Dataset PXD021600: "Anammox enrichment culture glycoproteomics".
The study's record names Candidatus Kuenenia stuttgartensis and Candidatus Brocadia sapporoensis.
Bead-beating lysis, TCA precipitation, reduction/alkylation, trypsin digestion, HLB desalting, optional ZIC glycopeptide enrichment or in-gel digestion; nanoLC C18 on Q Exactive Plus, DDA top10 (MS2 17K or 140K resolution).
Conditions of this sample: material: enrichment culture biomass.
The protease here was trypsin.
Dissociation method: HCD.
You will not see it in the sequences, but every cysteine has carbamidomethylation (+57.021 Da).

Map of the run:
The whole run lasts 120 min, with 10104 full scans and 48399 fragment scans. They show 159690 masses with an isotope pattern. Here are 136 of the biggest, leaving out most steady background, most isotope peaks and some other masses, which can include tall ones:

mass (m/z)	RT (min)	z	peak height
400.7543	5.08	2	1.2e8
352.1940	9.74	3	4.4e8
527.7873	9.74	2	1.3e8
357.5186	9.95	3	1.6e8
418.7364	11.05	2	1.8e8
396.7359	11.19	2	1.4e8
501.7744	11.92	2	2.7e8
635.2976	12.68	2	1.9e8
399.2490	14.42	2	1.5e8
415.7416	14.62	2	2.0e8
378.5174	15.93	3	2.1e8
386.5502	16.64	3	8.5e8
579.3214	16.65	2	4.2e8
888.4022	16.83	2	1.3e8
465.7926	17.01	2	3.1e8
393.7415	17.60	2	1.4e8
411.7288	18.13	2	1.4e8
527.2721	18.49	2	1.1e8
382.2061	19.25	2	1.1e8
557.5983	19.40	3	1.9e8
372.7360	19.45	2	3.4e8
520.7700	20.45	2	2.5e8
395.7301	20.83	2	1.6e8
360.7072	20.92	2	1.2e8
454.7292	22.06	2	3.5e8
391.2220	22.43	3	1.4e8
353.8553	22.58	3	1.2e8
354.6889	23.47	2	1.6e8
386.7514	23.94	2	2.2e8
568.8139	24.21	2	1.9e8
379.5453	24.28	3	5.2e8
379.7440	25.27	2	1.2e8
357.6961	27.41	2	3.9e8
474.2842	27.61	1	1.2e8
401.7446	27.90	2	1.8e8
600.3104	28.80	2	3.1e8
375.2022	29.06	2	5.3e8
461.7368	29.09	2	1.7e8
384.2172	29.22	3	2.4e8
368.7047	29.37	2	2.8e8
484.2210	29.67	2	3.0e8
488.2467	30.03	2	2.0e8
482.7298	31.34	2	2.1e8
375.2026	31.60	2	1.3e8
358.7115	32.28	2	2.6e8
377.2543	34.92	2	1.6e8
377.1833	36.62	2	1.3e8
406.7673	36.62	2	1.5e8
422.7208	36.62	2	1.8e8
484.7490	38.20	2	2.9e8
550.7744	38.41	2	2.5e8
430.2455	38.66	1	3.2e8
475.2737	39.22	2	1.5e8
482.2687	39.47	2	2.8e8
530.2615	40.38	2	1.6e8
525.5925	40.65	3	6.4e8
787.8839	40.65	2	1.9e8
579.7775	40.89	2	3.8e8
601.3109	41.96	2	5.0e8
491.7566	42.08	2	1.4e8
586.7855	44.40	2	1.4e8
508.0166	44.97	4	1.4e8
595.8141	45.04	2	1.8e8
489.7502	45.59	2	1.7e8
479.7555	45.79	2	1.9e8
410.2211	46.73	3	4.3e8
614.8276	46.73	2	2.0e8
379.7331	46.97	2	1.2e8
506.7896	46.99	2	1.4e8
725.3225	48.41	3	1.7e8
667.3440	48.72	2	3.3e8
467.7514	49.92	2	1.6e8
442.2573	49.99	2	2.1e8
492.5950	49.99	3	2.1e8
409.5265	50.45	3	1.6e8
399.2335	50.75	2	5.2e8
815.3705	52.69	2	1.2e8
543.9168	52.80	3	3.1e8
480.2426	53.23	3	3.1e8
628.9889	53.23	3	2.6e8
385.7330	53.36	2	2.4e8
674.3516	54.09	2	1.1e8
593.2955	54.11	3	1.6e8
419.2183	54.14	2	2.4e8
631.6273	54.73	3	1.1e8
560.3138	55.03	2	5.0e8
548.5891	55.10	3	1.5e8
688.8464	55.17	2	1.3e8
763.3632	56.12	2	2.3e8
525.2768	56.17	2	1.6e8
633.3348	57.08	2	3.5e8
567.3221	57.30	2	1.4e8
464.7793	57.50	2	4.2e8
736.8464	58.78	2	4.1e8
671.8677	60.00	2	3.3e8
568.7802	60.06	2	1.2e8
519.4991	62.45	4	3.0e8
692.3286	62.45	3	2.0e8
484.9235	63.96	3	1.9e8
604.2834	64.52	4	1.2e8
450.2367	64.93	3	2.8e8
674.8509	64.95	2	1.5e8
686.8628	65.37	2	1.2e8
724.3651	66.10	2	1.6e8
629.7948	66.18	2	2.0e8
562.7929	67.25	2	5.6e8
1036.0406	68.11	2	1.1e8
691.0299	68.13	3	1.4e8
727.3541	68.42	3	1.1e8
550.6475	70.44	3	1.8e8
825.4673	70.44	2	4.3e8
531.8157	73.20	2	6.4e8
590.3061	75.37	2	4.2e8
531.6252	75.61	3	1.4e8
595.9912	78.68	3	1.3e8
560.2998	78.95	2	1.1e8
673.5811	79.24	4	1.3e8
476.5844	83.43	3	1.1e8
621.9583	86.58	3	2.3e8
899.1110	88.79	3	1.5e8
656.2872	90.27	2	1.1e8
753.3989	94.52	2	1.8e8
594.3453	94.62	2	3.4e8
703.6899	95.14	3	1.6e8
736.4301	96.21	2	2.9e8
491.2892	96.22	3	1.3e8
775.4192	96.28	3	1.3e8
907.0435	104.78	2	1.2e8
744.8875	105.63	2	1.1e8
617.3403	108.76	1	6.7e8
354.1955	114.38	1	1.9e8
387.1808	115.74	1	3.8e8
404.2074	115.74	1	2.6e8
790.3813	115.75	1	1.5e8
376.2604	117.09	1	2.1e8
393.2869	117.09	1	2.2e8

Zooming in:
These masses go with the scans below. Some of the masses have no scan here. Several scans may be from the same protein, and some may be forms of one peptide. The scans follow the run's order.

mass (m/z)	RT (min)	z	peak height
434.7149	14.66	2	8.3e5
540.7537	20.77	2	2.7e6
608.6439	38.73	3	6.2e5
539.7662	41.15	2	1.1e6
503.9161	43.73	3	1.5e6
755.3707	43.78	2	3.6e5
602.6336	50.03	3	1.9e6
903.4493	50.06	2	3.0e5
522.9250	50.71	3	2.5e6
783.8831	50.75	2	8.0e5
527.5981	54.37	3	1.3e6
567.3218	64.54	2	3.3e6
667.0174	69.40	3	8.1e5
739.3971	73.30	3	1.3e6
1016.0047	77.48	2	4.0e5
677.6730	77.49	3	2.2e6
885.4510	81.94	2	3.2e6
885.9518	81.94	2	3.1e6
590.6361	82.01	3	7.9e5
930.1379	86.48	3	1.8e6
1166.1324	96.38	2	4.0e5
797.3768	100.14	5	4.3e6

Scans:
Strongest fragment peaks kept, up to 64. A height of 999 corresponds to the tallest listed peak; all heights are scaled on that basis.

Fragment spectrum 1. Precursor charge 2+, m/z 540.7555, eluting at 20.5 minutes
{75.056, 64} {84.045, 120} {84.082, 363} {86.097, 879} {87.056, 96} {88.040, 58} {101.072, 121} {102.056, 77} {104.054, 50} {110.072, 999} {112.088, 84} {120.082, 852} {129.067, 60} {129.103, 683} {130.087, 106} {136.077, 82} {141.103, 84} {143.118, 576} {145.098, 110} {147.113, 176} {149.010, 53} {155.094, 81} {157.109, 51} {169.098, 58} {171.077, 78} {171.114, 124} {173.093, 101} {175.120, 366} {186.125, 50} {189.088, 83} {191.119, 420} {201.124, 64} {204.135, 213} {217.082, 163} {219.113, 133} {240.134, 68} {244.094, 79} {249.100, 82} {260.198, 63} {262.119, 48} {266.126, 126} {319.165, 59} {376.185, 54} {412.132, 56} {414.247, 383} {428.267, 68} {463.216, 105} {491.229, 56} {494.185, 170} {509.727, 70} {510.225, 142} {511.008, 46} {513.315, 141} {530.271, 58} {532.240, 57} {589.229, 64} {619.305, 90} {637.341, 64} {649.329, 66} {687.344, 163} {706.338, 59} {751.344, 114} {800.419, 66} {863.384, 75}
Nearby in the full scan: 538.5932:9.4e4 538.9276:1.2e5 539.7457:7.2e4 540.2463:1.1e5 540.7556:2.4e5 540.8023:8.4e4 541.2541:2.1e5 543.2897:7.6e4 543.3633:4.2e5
What each peak is: 175.120: y(1) +R | 751.344: y(6) | 217.082: b(2) +TD | 157.109: y(1)-H2O | 687.344: y(6)-CH4SO | 189.088: a(2) | 532.240: prec-NH3++ | 84.045: imm(E-H2O) | 86.097: imm(L/I) | 87.056: imm(N) | 88.040: imm(D) | 102.056: imm(E) | 104.054: imm(M) | 112.088: imm(R-NH3)
Proposed peptide: TDISNEM[Oxidation]VR
Estimated confidence: 0.90

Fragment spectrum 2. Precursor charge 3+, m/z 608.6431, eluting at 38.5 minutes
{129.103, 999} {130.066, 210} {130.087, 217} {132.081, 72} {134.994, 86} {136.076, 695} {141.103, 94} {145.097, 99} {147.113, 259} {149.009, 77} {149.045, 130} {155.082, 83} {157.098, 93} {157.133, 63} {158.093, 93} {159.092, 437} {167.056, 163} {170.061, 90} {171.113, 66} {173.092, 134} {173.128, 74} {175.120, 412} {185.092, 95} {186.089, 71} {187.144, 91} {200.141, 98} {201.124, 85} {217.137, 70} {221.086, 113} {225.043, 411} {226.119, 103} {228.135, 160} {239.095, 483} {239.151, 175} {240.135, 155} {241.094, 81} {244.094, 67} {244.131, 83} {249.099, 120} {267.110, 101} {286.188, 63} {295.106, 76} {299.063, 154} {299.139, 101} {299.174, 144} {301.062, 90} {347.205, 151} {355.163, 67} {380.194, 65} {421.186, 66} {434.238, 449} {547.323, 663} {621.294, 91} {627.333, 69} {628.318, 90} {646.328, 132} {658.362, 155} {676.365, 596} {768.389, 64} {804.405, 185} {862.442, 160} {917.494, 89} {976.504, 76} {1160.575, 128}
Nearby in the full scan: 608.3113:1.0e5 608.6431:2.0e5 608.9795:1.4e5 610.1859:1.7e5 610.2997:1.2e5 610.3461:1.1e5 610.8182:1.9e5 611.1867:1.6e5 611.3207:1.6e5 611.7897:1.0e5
What each peak is: 175.120: y(1) +R | 347.205: y(3) +TA | 434.238: y(4) +S | 547.323: y(5) +L | 676.365: y(6) +E | 862.442: y(7) +W | 1160.575: y(10) +PSN | 158.093: y(1)-NH3 | 239.151: b(2)-H2O | 240.135: b(2)-NH3 | 355.163: b(3)-NH3 | 646.328: b(5)-NH3 | 145.097: internal TA-CO | 155.082: internal TA-H2O | 157.098: internal PS-CO | 173.092: internal TA | 173.128: internal LS-CO | 185.092: internal PS | 201.124: internal LS | 244.131: internal KD | 299.139: internal PSN | 136.076: imm(Y) | 159.092: imm(W)
Proposed peptide: QKDKYPSNWELSTAR as its M+1 isotope
Estimated confidence: 0.99

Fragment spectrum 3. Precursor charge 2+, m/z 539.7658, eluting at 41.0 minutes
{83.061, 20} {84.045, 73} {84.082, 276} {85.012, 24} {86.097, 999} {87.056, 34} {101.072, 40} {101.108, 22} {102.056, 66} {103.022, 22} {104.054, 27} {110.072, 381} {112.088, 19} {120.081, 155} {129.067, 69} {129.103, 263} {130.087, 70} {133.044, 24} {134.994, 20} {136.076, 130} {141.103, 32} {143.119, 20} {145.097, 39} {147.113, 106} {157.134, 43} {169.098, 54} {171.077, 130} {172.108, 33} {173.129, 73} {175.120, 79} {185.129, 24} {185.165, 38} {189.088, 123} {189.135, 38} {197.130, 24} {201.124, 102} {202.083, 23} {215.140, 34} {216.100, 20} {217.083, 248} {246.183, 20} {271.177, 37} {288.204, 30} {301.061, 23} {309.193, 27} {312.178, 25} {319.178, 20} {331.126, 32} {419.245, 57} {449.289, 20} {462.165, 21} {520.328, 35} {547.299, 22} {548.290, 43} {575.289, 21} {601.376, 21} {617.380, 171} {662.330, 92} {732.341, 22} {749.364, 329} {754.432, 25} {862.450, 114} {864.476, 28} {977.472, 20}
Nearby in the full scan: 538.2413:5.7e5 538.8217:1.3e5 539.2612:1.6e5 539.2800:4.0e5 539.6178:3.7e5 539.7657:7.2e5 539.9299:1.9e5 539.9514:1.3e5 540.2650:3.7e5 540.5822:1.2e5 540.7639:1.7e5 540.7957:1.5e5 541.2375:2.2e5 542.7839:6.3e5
What each peak is: 189.135: y(1) +R[Methyl] | 288.204: y(2) +V | 419.245: y(3) +M | 548.290: y(4) +E | 662.330: y(5) +N | 749.364: y(6) +S | 862.450: y(7) +I | 977.472: y(8) +D | 217.083: b(2) +TD | 172.108: y(1)-NH3 | 271.177: y(2)-NH3 | 732.341: y(6)-NH3 | 189.088: a(2) | 173.129: internal IS-CO | 201.124: internal IS | 202.083: internal SN | 331.126: internal SNE | 462.165: internal SNEM | 84.045: imm(E-H2O) | 86.097: imm(L/I) | 87.056: imm(N) | 102.056: imm(E) | 104.054: imm(M)
Proposed peptide: TDISNEMVR[Methyl]
Estimated confidence: 0.90

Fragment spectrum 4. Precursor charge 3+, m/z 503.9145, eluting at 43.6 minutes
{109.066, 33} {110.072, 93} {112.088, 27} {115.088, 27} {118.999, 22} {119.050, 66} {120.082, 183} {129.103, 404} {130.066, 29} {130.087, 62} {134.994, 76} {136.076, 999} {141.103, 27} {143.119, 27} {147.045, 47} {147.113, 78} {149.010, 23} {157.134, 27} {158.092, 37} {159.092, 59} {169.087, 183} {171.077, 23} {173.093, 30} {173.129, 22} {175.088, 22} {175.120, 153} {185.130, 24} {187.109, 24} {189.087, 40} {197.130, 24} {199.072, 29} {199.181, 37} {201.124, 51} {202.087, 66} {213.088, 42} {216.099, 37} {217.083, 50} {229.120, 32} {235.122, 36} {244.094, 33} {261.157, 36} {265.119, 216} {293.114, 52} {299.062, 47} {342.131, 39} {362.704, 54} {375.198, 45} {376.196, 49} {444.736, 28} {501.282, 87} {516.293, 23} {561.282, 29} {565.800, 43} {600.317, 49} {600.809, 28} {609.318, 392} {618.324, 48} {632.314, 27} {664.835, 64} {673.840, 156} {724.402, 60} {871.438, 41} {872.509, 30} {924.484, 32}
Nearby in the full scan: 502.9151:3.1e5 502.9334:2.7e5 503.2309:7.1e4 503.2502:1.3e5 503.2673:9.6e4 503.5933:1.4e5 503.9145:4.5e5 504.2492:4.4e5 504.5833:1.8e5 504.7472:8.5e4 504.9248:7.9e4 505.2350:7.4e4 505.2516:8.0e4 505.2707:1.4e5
What each peak is: 175.120: y(1) +R | 376.196: y(3) +NS | 618.324: y(5) +LE | 444.736: y(7)++ +NR | 501.282: y(8)++ +L | 565.800: y(9)++ +E | 609.318: y(10)++ +S | 673.840: y(11)++ +E | 293.114: b(2) +YE | 158.092: y(1)-NH3 | 600.317: y(5)-H2O | 871.438: y(7)-NH3 | 600.809: y(10)-NH3++ | 664.835: y(11)-H2O++ | 265.119: a(2) | 189.087: internal ES-CO | 199.072: internal ES-H2O | 216.099: internal EN-CO | 217.083: internal ES | 244.094: internal EN | 112.088: imm(R-NH3) | 136.076: imm(Y)
Proposed peptide: YESELNRLENSR
Estimated confidence: 0.90

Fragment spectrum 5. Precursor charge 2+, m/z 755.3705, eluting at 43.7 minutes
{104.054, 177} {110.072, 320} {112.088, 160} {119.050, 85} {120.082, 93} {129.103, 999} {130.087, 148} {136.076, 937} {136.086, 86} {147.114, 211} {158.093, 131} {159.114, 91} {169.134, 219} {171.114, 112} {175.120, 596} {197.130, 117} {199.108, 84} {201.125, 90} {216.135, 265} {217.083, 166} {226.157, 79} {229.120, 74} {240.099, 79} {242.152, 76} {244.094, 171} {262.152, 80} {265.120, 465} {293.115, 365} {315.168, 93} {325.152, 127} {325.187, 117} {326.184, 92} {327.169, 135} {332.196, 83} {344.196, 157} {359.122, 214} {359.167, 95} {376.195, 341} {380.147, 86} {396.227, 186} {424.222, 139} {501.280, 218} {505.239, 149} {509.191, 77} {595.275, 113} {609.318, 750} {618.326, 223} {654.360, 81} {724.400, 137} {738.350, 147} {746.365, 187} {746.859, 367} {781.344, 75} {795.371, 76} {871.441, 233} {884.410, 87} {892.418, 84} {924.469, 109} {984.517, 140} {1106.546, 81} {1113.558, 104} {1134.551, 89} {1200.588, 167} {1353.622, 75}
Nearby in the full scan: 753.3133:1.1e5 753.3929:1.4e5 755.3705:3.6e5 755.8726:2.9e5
The same neutral mass as scan 4, at another charge and at about the same time. The peaks in common include scan 4's b(2), y(1), y(3), y(5), y(8)++ and y(10)++.
What each peak is: 175.120: y(1) +R | 262.152: y(2) +S | 376.195: y(3) +N | 505.239: y(4) +E | 618.326: y(5) +L | 501.280: y(8)++ +LNR | 609.318: y(10)++ +SE | 293.115: b(2) +YE | 380.147: b(3) +S | 509.191: b(4) +E | 892.418: b(7) +LNR | 1134.551: b(9) +LE | 158.093: y(1)-NH3 | 359.167: y(3)-NH3 | 871.441: y(7)-NH3 | 265.120: a(2) | 1106.546: a(9) | 746.365: prec-H2O++ | 746.859: prec-NH3++ | 217.083: internal ES | 244.094: internal EN | 112.088: imm(R-NH3) | 136.076: imm(Y)
Proposed peptide: YESELNRLENSR
Estimated confidence: 0.99

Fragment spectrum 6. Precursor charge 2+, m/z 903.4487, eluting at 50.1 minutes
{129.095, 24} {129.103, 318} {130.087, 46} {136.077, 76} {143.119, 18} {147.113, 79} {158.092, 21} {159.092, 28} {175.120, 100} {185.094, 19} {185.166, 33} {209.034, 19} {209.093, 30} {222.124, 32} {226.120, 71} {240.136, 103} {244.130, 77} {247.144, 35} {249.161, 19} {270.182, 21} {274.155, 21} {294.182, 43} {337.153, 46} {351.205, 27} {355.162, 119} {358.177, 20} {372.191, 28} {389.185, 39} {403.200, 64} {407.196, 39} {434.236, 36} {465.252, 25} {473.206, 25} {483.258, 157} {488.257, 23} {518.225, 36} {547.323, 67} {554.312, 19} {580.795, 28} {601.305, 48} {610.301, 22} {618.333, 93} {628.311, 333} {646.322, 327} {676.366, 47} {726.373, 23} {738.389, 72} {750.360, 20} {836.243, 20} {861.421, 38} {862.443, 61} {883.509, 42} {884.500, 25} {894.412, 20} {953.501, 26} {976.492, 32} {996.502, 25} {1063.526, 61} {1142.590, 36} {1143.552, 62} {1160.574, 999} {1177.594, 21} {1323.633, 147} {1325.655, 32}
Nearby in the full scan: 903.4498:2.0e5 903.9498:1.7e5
What each peak is: 175.120: y(1) +R | 434.236: y(4) +STA | 547.323: y(5) +L | 676.366: y(6) +E | 862.443: y(7) +W | 976.492: y(8) +N | 1063.526: y(9) +S | 1160.574: y(10) +P | 580.795: y(10)++ | 1323.633: y(11) +Y | 726.373: y(12)++ +K | 240.136: b(2) +[Gln->pyro-Glu]-QK | 355.162: b(3) +D | 483.258: b(4) +K | 646.322: b(5) +Y | 158.092: y(1)-NH3 | 1143.552: y(10)-NH3 | 222.124: b(2)-H2O | 337.153: b(3)-H2O | 465.252: b(4)-H2O | 628.311: b(5)-H2O | 407.196: b(7)-NH3++ | 185.094: internal PS | 244.130: internal KD | 136.077: imm(Y) | 159.092: imm(W)
Proposed peptide: [Gln->pyro-Glu]-QKDKYPSNWELSTAR
Estimated confidence: 0.99

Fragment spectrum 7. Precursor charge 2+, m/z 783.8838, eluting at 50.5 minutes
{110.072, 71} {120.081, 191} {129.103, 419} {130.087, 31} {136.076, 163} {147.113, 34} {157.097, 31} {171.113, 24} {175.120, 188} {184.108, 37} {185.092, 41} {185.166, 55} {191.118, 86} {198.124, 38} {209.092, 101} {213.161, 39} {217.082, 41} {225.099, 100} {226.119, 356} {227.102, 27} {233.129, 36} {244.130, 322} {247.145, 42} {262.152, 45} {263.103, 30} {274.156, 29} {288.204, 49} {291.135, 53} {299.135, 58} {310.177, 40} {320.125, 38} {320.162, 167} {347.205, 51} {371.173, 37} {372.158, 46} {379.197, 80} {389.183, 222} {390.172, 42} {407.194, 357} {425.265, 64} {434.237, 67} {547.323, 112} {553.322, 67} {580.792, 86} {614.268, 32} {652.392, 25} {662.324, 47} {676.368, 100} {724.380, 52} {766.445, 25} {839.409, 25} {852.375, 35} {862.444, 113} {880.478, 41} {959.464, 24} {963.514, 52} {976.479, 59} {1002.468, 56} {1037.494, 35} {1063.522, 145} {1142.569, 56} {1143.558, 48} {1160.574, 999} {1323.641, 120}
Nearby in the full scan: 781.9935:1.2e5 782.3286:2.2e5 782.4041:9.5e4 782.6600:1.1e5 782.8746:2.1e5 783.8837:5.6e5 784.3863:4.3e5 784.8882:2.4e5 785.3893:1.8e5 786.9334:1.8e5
Relative to scan 6, this peptide measures about 239.13 Da lighter. Recurring here: that scan's y(4), y(5), y(6), y(7), y(9), y(10), y(10)++ and y(11). Shifted by that mass: scan 6's b(4) to 244.130 (b(2) here), b(5) to 407.194 (b(3) here).
What each peak is: 175.120: y(1) +R | 347.205: y(3) +TA | 434.237: y(4) +S | 547.323: y(5) +L | 676.368: y(6) +E | 862.444: y(7) +W | 1063.522: y(9) +SN | 1160.574: y(10) +P | 580.792: y(10)++ | 1323.641: y(11) +Y | 662.324: y(11)++ | 244.130: b(2) +DK | 407.194: b(3) +Y | 959.464: y(8)-NH3 | 1142.569: y(10)-H2O | 1143.558: y(10)-NH3 | 226.119: b(2)-H2O | 227.102: b(2)-NH3 | 389.183: b(3)-H2O | 390.172: b(3)-NH3 | 379.197: a(3) | 157.097: internal PS-CO | 185.092: internal PS | 299.135: internal PSN | 136.076: imm(Y)
Proposed peptide: DKYPSNWELSTAR
Estimated confidence: 0.99

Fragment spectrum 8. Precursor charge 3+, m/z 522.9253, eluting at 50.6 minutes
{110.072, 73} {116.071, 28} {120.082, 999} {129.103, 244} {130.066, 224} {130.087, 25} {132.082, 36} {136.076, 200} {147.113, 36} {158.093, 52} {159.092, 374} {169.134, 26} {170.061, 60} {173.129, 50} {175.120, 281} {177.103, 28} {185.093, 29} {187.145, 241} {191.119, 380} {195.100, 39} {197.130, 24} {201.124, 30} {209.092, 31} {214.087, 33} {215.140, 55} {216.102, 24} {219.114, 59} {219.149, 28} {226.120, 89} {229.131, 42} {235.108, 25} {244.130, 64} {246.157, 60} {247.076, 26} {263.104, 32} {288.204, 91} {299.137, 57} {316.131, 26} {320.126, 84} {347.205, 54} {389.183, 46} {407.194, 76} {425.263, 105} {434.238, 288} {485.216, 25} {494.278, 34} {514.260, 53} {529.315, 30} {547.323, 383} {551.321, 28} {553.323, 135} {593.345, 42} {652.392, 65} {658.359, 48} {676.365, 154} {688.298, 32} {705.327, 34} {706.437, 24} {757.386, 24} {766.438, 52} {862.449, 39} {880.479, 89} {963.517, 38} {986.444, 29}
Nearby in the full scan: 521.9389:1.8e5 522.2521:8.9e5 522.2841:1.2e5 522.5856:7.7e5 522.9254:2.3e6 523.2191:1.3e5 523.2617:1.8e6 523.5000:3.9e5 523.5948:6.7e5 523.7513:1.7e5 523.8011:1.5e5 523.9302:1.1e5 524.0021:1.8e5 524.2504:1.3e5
Same neutral mass as scan 7, at another charge and at about the same time. Shared peaks include that scan's b(2), b(3), y(1), y(3), y(4), y(5), y(6) and y(7).
What each peak is: 175.120: y(1) +R | 246.157: y(2) +A | 347.205: y(3) +T | 434.238: y(4) +S | 547.323: y(5) +L | 676.365: y(6) +E | 862.449: y(7) +W | 244.130: b(2) +DK | 407.194: b(3) +Y | 705.327: b(6) +PSN | 158.093: y(1)-NH3 | 229.131: y(2)-NH3 | 529.315: y(5)-H2O | 658.359: y(6)-H2O | 226.120: b(2)-H2O | 389.183: b(3)-H2O | 688.298: b(6)-NH3 | 299.137: internal PSN | 485.216: internal PSNW | 136.076: imm(Y) | 159.092: imm(W)
Proposed peptide: DKYPSNWELSTAR
Estimated confidence: 0.99

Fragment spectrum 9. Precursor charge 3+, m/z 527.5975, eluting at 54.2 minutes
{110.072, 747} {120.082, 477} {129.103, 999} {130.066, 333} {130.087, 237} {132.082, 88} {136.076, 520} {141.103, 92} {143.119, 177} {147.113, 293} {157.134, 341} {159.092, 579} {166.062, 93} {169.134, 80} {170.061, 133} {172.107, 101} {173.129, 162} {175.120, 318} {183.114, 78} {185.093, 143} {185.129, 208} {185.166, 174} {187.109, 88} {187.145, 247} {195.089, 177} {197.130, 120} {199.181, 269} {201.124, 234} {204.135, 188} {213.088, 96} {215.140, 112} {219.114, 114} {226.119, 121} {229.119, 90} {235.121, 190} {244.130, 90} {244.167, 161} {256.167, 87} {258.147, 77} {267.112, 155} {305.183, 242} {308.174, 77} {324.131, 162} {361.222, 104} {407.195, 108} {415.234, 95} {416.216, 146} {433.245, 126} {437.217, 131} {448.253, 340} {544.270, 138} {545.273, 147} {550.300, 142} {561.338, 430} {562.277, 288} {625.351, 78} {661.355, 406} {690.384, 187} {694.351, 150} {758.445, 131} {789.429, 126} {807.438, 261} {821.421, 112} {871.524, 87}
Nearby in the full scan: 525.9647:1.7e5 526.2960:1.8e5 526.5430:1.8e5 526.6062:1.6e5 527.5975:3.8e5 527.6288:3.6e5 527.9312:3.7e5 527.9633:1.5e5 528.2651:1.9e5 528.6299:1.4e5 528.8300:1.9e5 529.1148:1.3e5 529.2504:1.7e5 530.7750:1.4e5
Relative to scan 8, the neutral mass is about 14.02 Da heavier. The peaks in common include that scan's b(2) and b(3). Shifted by that mass: that scan's y(3) to 361.222, y(4) to 448.253, y(5) to 561.338, y(6) to 690.384.
What each peak is: 361.222: y(3) +TAR[Methyl] | 448.253: y(4) +S | 561.338: y(5) +L | 690.384: y(6) +E | 244.130: b(2) +DK | 407.195: b(3) +Y | 172.107: y(1)-NH3 | 226.119: b(2)-H2O | 136.076: imm(Y) | 159.092: imm(W)
Proposed peptide: DKYPSNWELSTAR[Methyl]
Estimated confidence: 0.55

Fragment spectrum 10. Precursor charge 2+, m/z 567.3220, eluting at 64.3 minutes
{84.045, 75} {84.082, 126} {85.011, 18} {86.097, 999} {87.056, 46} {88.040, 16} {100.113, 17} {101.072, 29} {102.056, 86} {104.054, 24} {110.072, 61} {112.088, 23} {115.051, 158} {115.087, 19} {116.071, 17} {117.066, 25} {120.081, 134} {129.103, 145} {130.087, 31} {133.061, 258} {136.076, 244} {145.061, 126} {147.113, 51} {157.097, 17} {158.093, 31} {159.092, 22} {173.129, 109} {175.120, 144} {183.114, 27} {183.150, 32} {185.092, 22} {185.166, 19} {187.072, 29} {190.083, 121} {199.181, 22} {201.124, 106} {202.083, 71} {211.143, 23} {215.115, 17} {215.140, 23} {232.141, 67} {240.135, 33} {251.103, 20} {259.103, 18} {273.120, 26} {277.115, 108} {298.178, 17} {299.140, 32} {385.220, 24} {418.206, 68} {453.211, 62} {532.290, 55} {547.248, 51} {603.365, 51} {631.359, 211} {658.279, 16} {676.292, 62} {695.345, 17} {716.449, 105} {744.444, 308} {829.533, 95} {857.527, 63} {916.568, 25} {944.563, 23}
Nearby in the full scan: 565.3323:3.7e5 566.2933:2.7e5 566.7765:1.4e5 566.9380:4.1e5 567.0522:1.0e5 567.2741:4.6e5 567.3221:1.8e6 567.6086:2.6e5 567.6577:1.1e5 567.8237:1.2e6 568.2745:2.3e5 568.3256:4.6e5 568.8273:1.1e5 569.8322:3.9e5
What each peak is: 133.061: y(2) +GG | 190.083: y(3) +G | 277.115: y(4) +S | 385.220: b(3) +RVE | 532.290: b(4) +F | 631.359: b(5) +V | 744.444: b(6) +I | 857.527: b(7) +I | 944.563: b(8) +S | 115.051: y(2)-H2O | 259.103: y(4)-H2O | 603.365: a(5) | 716.449: a(6) | 829.533: a(7) | 916.568: a(8) | 117.066: internal SG-CO | 145.061: internal SG | 173.129: internal IS-CO | 183.114: internal IS-H2O | 201.124: internal IS | 202.083: internal SGG | 84.045: imm(E-H2O) | 86.097: imm(L/I) | 102.056: imm(E) | 112.088: imm(R-NH3) | 120.081: imm(F)
Proposed peptide: RVEFVIISGGG
Estimated confidence: 0.99
Another precursor seems to contribute: SPIYYAAGSIEEGEGR/3 at m/z 566.94, with 175.120: y(1) | 185.092: b(2) | 232.141: y(2) | 298.178: b(3) | 418.206: y(4) | 547.248: y(5) | 676.292: y(6) | 695.345: b(6)

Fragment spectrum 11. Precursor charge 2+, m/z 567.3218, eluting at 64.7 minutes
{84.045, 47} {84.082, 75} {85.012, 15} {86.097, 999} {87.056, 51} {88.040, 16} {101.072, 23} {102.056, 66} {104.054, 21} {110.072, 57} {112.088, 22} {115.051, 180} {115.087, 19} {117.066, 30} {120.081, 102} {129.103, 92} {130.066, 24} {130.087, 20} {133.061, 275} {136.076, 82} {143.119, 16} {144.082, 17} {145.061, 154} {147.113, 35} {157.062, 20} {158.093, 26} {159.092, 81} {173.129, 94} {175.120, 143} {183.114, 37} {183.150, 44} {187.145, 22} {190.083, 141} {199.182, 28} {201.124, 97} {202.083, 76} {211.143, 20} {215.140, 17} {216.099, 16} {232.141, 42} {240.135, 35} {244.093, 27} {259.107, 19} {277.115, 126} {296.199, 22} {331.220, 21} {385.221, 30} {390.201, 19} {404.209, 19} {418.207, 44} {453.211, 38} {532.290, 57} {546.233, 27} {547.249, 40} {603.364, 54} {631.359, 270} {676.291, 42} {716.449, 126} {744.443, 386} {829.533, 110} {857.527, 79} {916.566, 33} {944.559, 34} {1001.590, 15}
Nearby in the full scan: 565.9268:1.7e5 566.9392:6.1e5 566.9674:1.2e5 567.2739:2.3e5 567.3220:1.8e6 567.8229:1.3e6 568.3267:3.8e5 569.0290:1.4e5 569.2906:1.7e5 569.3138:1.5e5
The same precursor as scan 10 and at about the same time. The peaks in common include scan 10's b(4), b(5), b(6), b(7), b(8), y(2), y(3) and y(4).
What each peak is: 133.061: y(2) +GG | 190.083: y(3) +G | 277.115: y(4) +S | 390.201: y(5) +I | 385.221: b(3) +RVE | 532.290: b(4) +F | 631.359: b(5) +V | 744.443: b(6) +I | 857.527: b(7) +I | 944.559: b(8) +S | 1001.590: b(9) +G | 115.051: y(2)-H2O | 259.107: y(4)-H2O | 603.364: a(5) | 716.449: a(6) | 829.533: a(7) | 916.566: a(8) | 117.066: internal SG-CO | 145.061: internal SG | 173.129: internal IS-CO | 183.114: internal IS-H2O | 201.124: internal IS | 202.083: internal SGG | 84.045: imm(E-H2O) | 86.097: imm(L/I) | 102.056: imm(E) | 112.088: imm(R-NH3) | 120.081: imm(F)
Proposed peptide: RVEFVIISGGG
Estimated confidence: 0.99

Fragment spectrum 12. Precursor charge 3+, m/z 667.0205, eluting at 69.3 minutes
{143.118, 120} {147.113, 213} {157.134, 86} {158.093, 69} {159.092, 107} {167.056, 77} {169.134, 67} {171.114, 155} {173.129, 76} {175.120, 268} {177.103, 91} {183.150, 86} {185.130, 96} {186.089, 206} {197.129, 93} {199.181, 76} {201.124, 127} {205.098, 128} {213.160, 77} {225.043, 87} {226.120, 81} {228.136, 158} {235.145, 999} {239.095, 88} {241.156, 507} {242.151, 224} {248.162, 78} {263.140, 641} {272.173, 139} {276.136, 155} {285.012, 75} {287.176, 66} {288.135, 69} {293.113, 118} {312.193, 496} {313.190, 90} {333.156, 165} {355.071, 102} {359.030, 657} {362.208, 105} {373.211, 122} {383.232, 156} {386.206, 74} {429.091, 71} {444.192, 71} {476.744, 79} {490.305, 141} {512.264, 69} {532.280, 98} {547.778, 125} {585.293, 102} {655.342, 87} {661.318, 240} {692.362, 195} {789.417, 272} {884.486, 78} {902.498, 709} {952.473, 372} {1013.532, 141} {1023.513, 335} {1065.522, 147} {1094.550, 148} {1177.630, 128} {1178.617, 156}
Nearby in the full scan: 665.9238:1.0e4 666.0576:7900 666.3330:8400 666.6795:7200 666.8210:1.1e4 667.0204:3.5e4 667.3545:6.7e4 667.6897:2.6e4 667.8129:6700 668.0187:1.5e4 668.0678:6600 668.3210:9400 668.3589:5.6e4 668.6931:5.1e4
What each peak is: 147.113: y(1) +K | 248.162: y(2) +T | 490.305: y(4) +NK | 692.362: y(6) +SD | 902.498: y(8) +PI | 1177.630: y(10) +FQ | 263.140: b(2) +VY | 362.208: b(3) +V | 884.486: y(8)-H2O | 1013.532: y(9)-NH3 | 235.145: a(2) | 228.136: internal VAG | 276.136: internal AGF | 333.156: internal FGQ | 655.342: internal PISDNK
Proposed peptide: VYVAGFGQFQPISDNKTK
Estimated confidence: 0.90

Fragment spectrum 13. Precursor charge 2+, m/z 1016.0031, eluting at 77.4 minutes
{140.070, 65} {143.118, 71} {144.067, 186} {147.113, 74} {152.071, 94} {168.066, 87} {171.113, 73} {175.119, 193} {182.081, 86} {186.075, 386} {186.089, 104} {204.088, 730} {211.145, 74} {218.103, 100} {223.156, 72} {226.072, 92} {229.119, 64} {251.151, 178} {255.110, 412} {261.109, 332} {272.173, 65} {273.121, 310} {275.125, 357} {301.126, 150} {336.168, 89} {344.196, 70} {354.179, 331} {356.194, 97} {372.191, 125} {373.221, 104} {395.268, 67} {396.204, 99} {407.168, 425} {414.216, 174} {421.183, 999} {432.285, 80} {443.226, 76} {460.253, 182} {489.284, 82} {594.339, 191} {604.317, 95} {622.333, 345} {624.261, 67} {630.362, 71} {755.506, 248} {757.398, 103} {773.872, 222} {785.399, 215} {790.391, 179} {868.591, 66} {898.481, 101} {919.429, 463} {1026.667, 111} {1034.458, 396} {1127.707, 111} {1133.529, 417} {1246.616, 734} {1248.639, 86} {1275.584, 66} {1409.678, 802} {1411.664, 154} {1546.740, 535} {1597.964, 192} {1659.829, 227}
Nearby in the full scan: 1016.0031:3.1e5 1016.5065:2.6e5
What each peak is: 175.119: y(1) +R | 373.221: y(3) +PT | 460.253: y(4) +S | 630.362: y(6) +GI | 790.391: y(7) +C | 919.429: y(8) +E | 1034.458: y(9) +D | 1133.529: y(10) +V | 1246.616: y(11) +L | 1409.678: y(12) +Y | 1546.740: y(13) +H | 773.872: y(13)++ | 1659.829: y(14) +L | 186.089: b(2) +AN | 273.121: b(3) +S | 372.191: b(4) +V | 622.333: b(6) +LH | 785.399: b(7) +Y | 898.481: b(8) +L | 356.194: y(3)-NH3 | 443.226: y(4)-NH3 | 255.110: b(3)-H2O | 354.179: b(4)-H2O | 604.317: b(6)-H2O | 344.196: a(4) | 594.339: a(6) | 757.398: a(7) | 143.118: internal GI-CO | 171.113: internal GI | 223.156: internal LH-CO | 251.151: internal LH | 414.216: internal LHY
Proposed peptide: ANSVLHYLVDECGISPTR
Estimated confidence: 0.99

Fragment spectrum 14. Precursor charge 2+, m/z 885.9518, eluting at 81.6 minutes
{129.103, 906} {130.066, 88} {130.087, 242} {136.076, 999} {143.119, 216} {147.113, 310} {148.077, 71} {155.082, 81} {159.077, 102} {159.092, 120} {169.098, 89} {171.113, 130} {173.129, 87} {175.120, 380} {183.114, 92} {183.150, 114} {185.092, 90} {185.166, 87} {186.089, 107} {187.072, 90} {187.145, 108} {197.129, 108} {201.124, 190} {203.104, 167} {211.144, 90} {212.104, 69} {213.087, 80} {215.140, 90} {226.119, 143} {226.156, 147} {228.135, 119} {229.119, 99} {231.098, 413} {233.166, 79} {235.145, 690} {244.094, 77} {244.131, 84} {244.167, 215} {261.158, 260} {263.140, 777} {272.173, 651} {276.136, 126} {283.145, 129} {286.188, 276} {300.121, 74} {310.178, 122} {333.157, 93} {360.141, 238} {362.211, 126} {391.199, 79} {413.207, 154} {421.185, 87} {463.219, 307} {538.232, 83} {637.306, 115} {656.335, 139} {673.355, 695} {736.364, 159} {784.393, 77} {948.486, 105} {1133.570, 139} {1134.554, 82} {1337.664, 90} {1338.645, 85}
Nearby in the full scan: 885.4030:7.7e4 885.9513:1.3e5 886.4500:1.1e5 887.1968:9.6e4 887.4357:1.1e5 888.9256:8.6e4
What each peak is: 147.113: y(1) +K | 261.158: y(2) +N | 463.219: y(4) +SD | 673.355: y(6) +PI | 948.486: y(8) +FQ | 1133.570: y(10) +GQ | 1337.664: y(12) +GF | 263.140: b(2) +VY | 362.211: b(3) +V | 129.103: y(1)-H2O | 130.087: y(1)-NH3 | 244.131: y(2)-NH3 | 656.335: y(6)-NH3 | 784.393: y(7)-NH3 | 235.145: a(2) | 228.135: internal VAG | 276.136: internal AGF | 333.157: internal FGQ | 391.199: internal YVAG | 413.207: internal PISD | 136.076: imm(Y)
Proposed peptide: VYVAGFGQFQPISDNK as its M+1 isotope
Estimated confidence: 0.99

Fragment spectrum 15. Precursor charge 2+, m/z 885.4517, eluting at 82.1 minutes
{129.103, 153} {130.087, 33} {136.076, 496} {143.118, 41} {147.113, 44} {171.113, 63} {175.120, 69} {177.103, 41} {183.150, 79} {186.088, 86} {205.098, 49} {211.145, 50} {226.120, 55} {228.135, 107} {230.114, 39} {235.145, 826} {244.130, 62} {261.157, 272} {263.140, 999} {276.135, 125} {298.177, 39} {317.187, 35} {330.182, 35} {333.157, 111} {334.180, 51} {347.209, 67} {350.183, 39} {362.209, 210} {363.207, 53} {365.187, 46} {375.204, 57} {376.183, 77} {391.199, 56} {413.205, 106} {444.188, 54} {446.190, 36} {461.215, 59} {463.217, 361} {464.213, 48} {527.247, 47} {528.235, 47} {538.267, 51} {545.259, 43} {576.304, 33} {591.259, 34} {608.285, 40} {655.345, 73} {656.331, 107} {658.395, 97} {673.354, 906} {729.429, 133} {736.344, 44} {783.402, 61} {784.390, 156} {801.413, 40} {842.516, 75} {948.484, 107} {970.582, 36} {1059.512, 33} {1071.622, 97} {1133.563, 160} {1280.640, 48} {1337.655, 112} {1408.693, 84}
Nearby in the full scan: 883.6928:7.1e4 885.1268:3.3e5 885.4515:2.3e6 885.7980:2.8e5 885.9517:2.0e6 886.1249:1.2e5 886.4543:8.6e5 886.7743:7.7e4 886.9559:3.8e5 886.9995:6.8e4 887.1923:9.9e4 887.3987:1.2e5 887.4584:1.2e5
Against scan 12, this peptide measures about 229.15 Da lighter. The peaks in common include that scan's b(2), b(3) and y(1). Moved by the same mass: that scan's y(4) to 261.157 (y(2) here), y(6) to 463.217 (y(4) here), y(8) to 673.354 (y(6) here), y(10) to 948.484 (y(8) here).
What each peak is: 147.113: y(1) +K | 261.157: y(2) +N | 376.183: y(3) +D | 463.217: y(4) +S | 576.304: y(5) +I | 673.354: y(6) +P | 801.413: y(7) +Q | 948.484: y(8) +F | 1133.563: y(10) +GQ | 1280.640: y(11) +F | 1337.655: y(12) +G | 1408.693: y(13) +A | 263.140: b(2) +VY | 362.209: b(3) +V | 129.103: y(1)-H2O | 130.087: y(1)-NH3 | 244.130: y(2)-NH3 | 446.190: y(4)-NH3 | 655.345: y(6)-H2O | 656.331: y(6)-NH3 | 783.402: y(7)-H2O | 784.390: y(7)-NH3 | 1059.512: y(9)-NH3 | 235.145: a(2) | 143.118: internal VA-CO | 171.113: internal VA | 177.103: internal GF-CO | 183.150: internal PI-CO | 186.088: internal GQ | 205.098: internal GF | 211.145: internal PI | 226.120: internal QP | 228.135: internal VAG | 276.135: internal QF | 298.177: internal PIS | 333.157: internal FGQ | 334.180: internal YVA | 375.204: internal VAGF | 391.199: internal YVAG | 413.205: internal PISD | 461.215: internal GQFQ | 527.247: internal PISDN | 136.076: imm(Y)
Proposed peptide: VYVAGFGQFQPISDNK
Estimated confidence: 0.99

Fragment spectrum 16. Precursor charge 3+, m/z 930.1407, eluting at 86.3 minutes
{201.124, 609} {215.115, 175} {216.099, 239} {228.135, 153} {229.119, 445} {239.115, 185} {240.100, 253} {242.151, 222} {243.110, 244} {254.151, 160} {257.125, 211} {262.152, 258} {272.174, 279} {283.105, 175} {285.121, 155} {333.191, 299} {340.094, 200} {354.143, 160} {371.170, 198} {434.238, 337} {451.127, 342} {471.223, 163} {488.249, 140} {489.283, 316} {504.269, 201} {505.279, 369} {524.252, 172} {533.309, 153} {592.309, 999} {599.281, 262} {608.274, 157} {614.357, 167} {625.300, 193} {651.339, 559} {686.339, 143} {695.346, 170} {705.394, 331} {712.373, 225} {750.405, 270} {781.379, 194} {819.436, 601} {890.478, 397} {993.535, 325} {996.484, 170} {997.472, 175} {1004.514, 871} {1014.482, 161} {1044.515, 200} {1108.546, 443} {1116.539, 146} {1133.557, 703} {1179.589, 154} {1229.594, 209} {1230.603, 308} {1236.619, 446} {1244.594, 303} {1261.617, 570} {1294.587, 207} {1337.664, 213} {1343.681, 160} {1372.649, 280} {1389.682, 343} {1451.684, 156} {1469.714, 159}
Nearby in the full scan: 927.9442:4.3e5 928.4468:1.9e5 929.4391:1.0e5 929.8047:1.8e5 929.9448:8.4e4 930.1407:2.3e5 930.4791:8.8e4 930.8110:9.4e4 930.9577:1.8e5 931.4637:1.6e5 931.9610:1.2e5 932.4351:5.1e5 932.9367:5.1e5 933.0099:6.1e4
What each peak is: 262.152: y(2) +SR | 333.191: y(3) +A | 434.238: y(4) +T | 505.279: y(5) +A | 592.309: y(6) +S | 705.394: y(7) +L | 819.436: y(8) +N | 890.478: y(9) +A | 1004.514: y(10) +N | 1133.557: y(11) +E | 1261.617: y(12) +Q | 1389.682: y(13) +Q | 695.346: y(13)++ | 229.119: b(2) +VE | 471.223: b(4) +NQ | 599.281: b(5) +Q | 712.373: b(6) +L | 1014.482: b(9) +SQS | 488.249: y(5)-NH3 | 1116.539: y(11)-NH3 | 1244.594: y(12)-NH3 | 1372.649: y(13)-NH3 | 686.339: y(13)-H2O++ | 781.379: b(7)-H2O | 996.484: b(9)-H2O | 997.472: b(9)-NH3 | 201.124: a(2) | 215.115: internal NQ-CO | 216.099: internal SQ | 228.135: internal NL | 242.151: internal QL | 243.110: internal NQ | 257.125: internal QQ | 371.170: internal NQQ
Proposed peptide: VENQQLSQSLASLQQENANLSATASR as its M+1 isotope
Estimated confidence: 0.99

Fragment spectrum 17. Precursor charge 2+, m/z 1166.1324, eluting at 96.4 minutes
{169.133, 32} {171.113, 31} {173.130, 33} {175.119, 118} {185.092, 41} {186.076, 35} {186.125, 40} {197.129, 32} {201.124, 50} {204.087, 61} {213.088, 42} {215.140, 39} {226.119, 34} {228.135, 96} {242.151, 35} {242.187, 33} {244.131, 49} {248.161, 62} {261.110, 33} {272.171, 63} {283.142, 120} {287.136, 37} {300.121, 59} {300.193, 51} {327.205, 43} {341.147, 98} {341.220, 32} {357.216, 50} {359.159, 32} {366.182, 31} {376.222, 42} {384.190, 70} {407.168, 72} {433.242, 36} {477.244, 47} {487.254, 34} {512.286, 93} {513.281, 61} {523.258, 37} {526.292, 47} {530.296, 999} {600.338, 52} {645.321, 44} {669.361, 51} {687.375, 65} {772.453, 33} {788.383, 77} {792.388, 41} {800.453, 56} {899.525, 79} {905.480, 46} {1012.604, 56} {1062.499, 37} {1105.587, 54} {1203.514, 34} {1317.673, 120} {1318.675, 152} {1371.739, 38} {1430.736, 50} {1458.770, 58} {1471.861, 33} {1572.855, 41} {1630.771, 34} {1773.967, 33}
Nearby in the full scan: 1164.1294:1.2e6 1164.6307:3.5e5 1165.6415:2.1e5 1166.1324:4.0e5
What each peak is: 248.161: y(2) +TK | 376.222: y(3) +Q | 433.242: y(4) +G | 530.296: y(5) +P | 645.321: y(6) +D | 792.388: y(7) +F | 905.480: y(8) +L | 1105.587: y(10) +SI | 1317.673: y(12) +PD | 1430.736: y(13) +L | 242.187: b(2) +IK | 357.216: b(3) +D | 600.338: b(6) +GSV | 687.375: b(7) +S | 800.453: b(8) +I | 899.525: b(9) +V | 1012.604: b(10) +L | 512.286: y(5)-H2O | 669.361: b(7)-H2O | 173.130: internal SI-CO | 185.092: internal PD-CO | 201.124: internal SI | 213.088: internal PD | 244.131: internal KD | 283.142: internal PGQ | 287.136: internal GQT | 300.121: internal PDS | 300.193: internal VSI | 359.159: internal DGSV | 384.190: internal PGQT | 526.292: internal PDSIL | 1318.675: y(12) M+1
Proposed peptide: IKDGSVSIVLPDSILFDPGQTK as its M+2 isotope
Estimated confidence: 0.90

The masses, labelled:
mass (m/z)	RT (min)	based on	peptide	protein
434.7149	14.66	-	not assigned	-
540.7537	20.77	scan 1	TDISNEM[Oxidation]VR	motB
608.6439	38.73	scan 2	QKDKYPSNWELSTAR as its M+1 isotope	motB
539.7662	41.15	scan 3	TDISNEMVR[Methyl]	motB
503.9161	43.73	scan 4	YESELNRLENSR	motB
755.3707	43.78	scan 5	YESELNRLENSR	motB
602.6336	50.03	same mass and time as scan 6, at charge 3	[Gln->pyro-Glu]-QKDKYPSNWELSTAR	motB
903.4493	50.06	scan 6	[Gln->pyro-Glu]-QKDKYPSNWELSTAR	motB
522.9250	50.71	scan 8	DKYPSNWELSTAR	motB
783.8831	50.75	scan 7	DKYPSNWELSTAR	motB
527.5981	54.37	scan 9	DKYPSNWELSTAR[Methyl] (uncertain)	motB, if the peptide is right
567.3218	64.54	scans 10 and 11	RVEFVIISGGG	motB
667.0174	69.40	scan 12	VYVAGFGQFQPISDNKTK	motB
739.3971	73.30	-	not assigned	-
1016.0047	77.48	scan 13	ANSVLHYLVDECGISPTR	motB
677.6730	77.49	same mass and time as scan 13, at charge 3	ANSVLHYLVDECGISPTR	motB
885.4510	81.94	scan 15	VYVAGFGQFQPISDNK	motB
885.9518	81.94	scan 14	VYVAGFGQFQPISDNK as its M+1 isotope	motB
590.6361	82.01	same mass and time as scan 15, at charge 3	VYVAGFGQFQPISDNK	motB
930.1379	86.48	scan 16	VENQQLSQSLASLQQENANLSATASR as its M+1 isotope	motB
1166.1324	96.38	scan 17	IKDGSVSIVLPDSILFDPGQTK as its M+2 isotope	motB
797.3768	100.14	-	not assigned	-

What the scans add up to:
- Scans 1, 2, 3, 4, 5, 6, 7, 8, 10, 11, 12, 13, 14, 15, 16 and 17: 10 peptides of Flagellar motor rotation protein MotB (motB, Q1PWX8, Kuenenia stuttgartiensis). These scans cover residues 34-71, 87-108, 126-134, 147-197 and 205-215 of its 215 residues. Scan 9 may belong here too.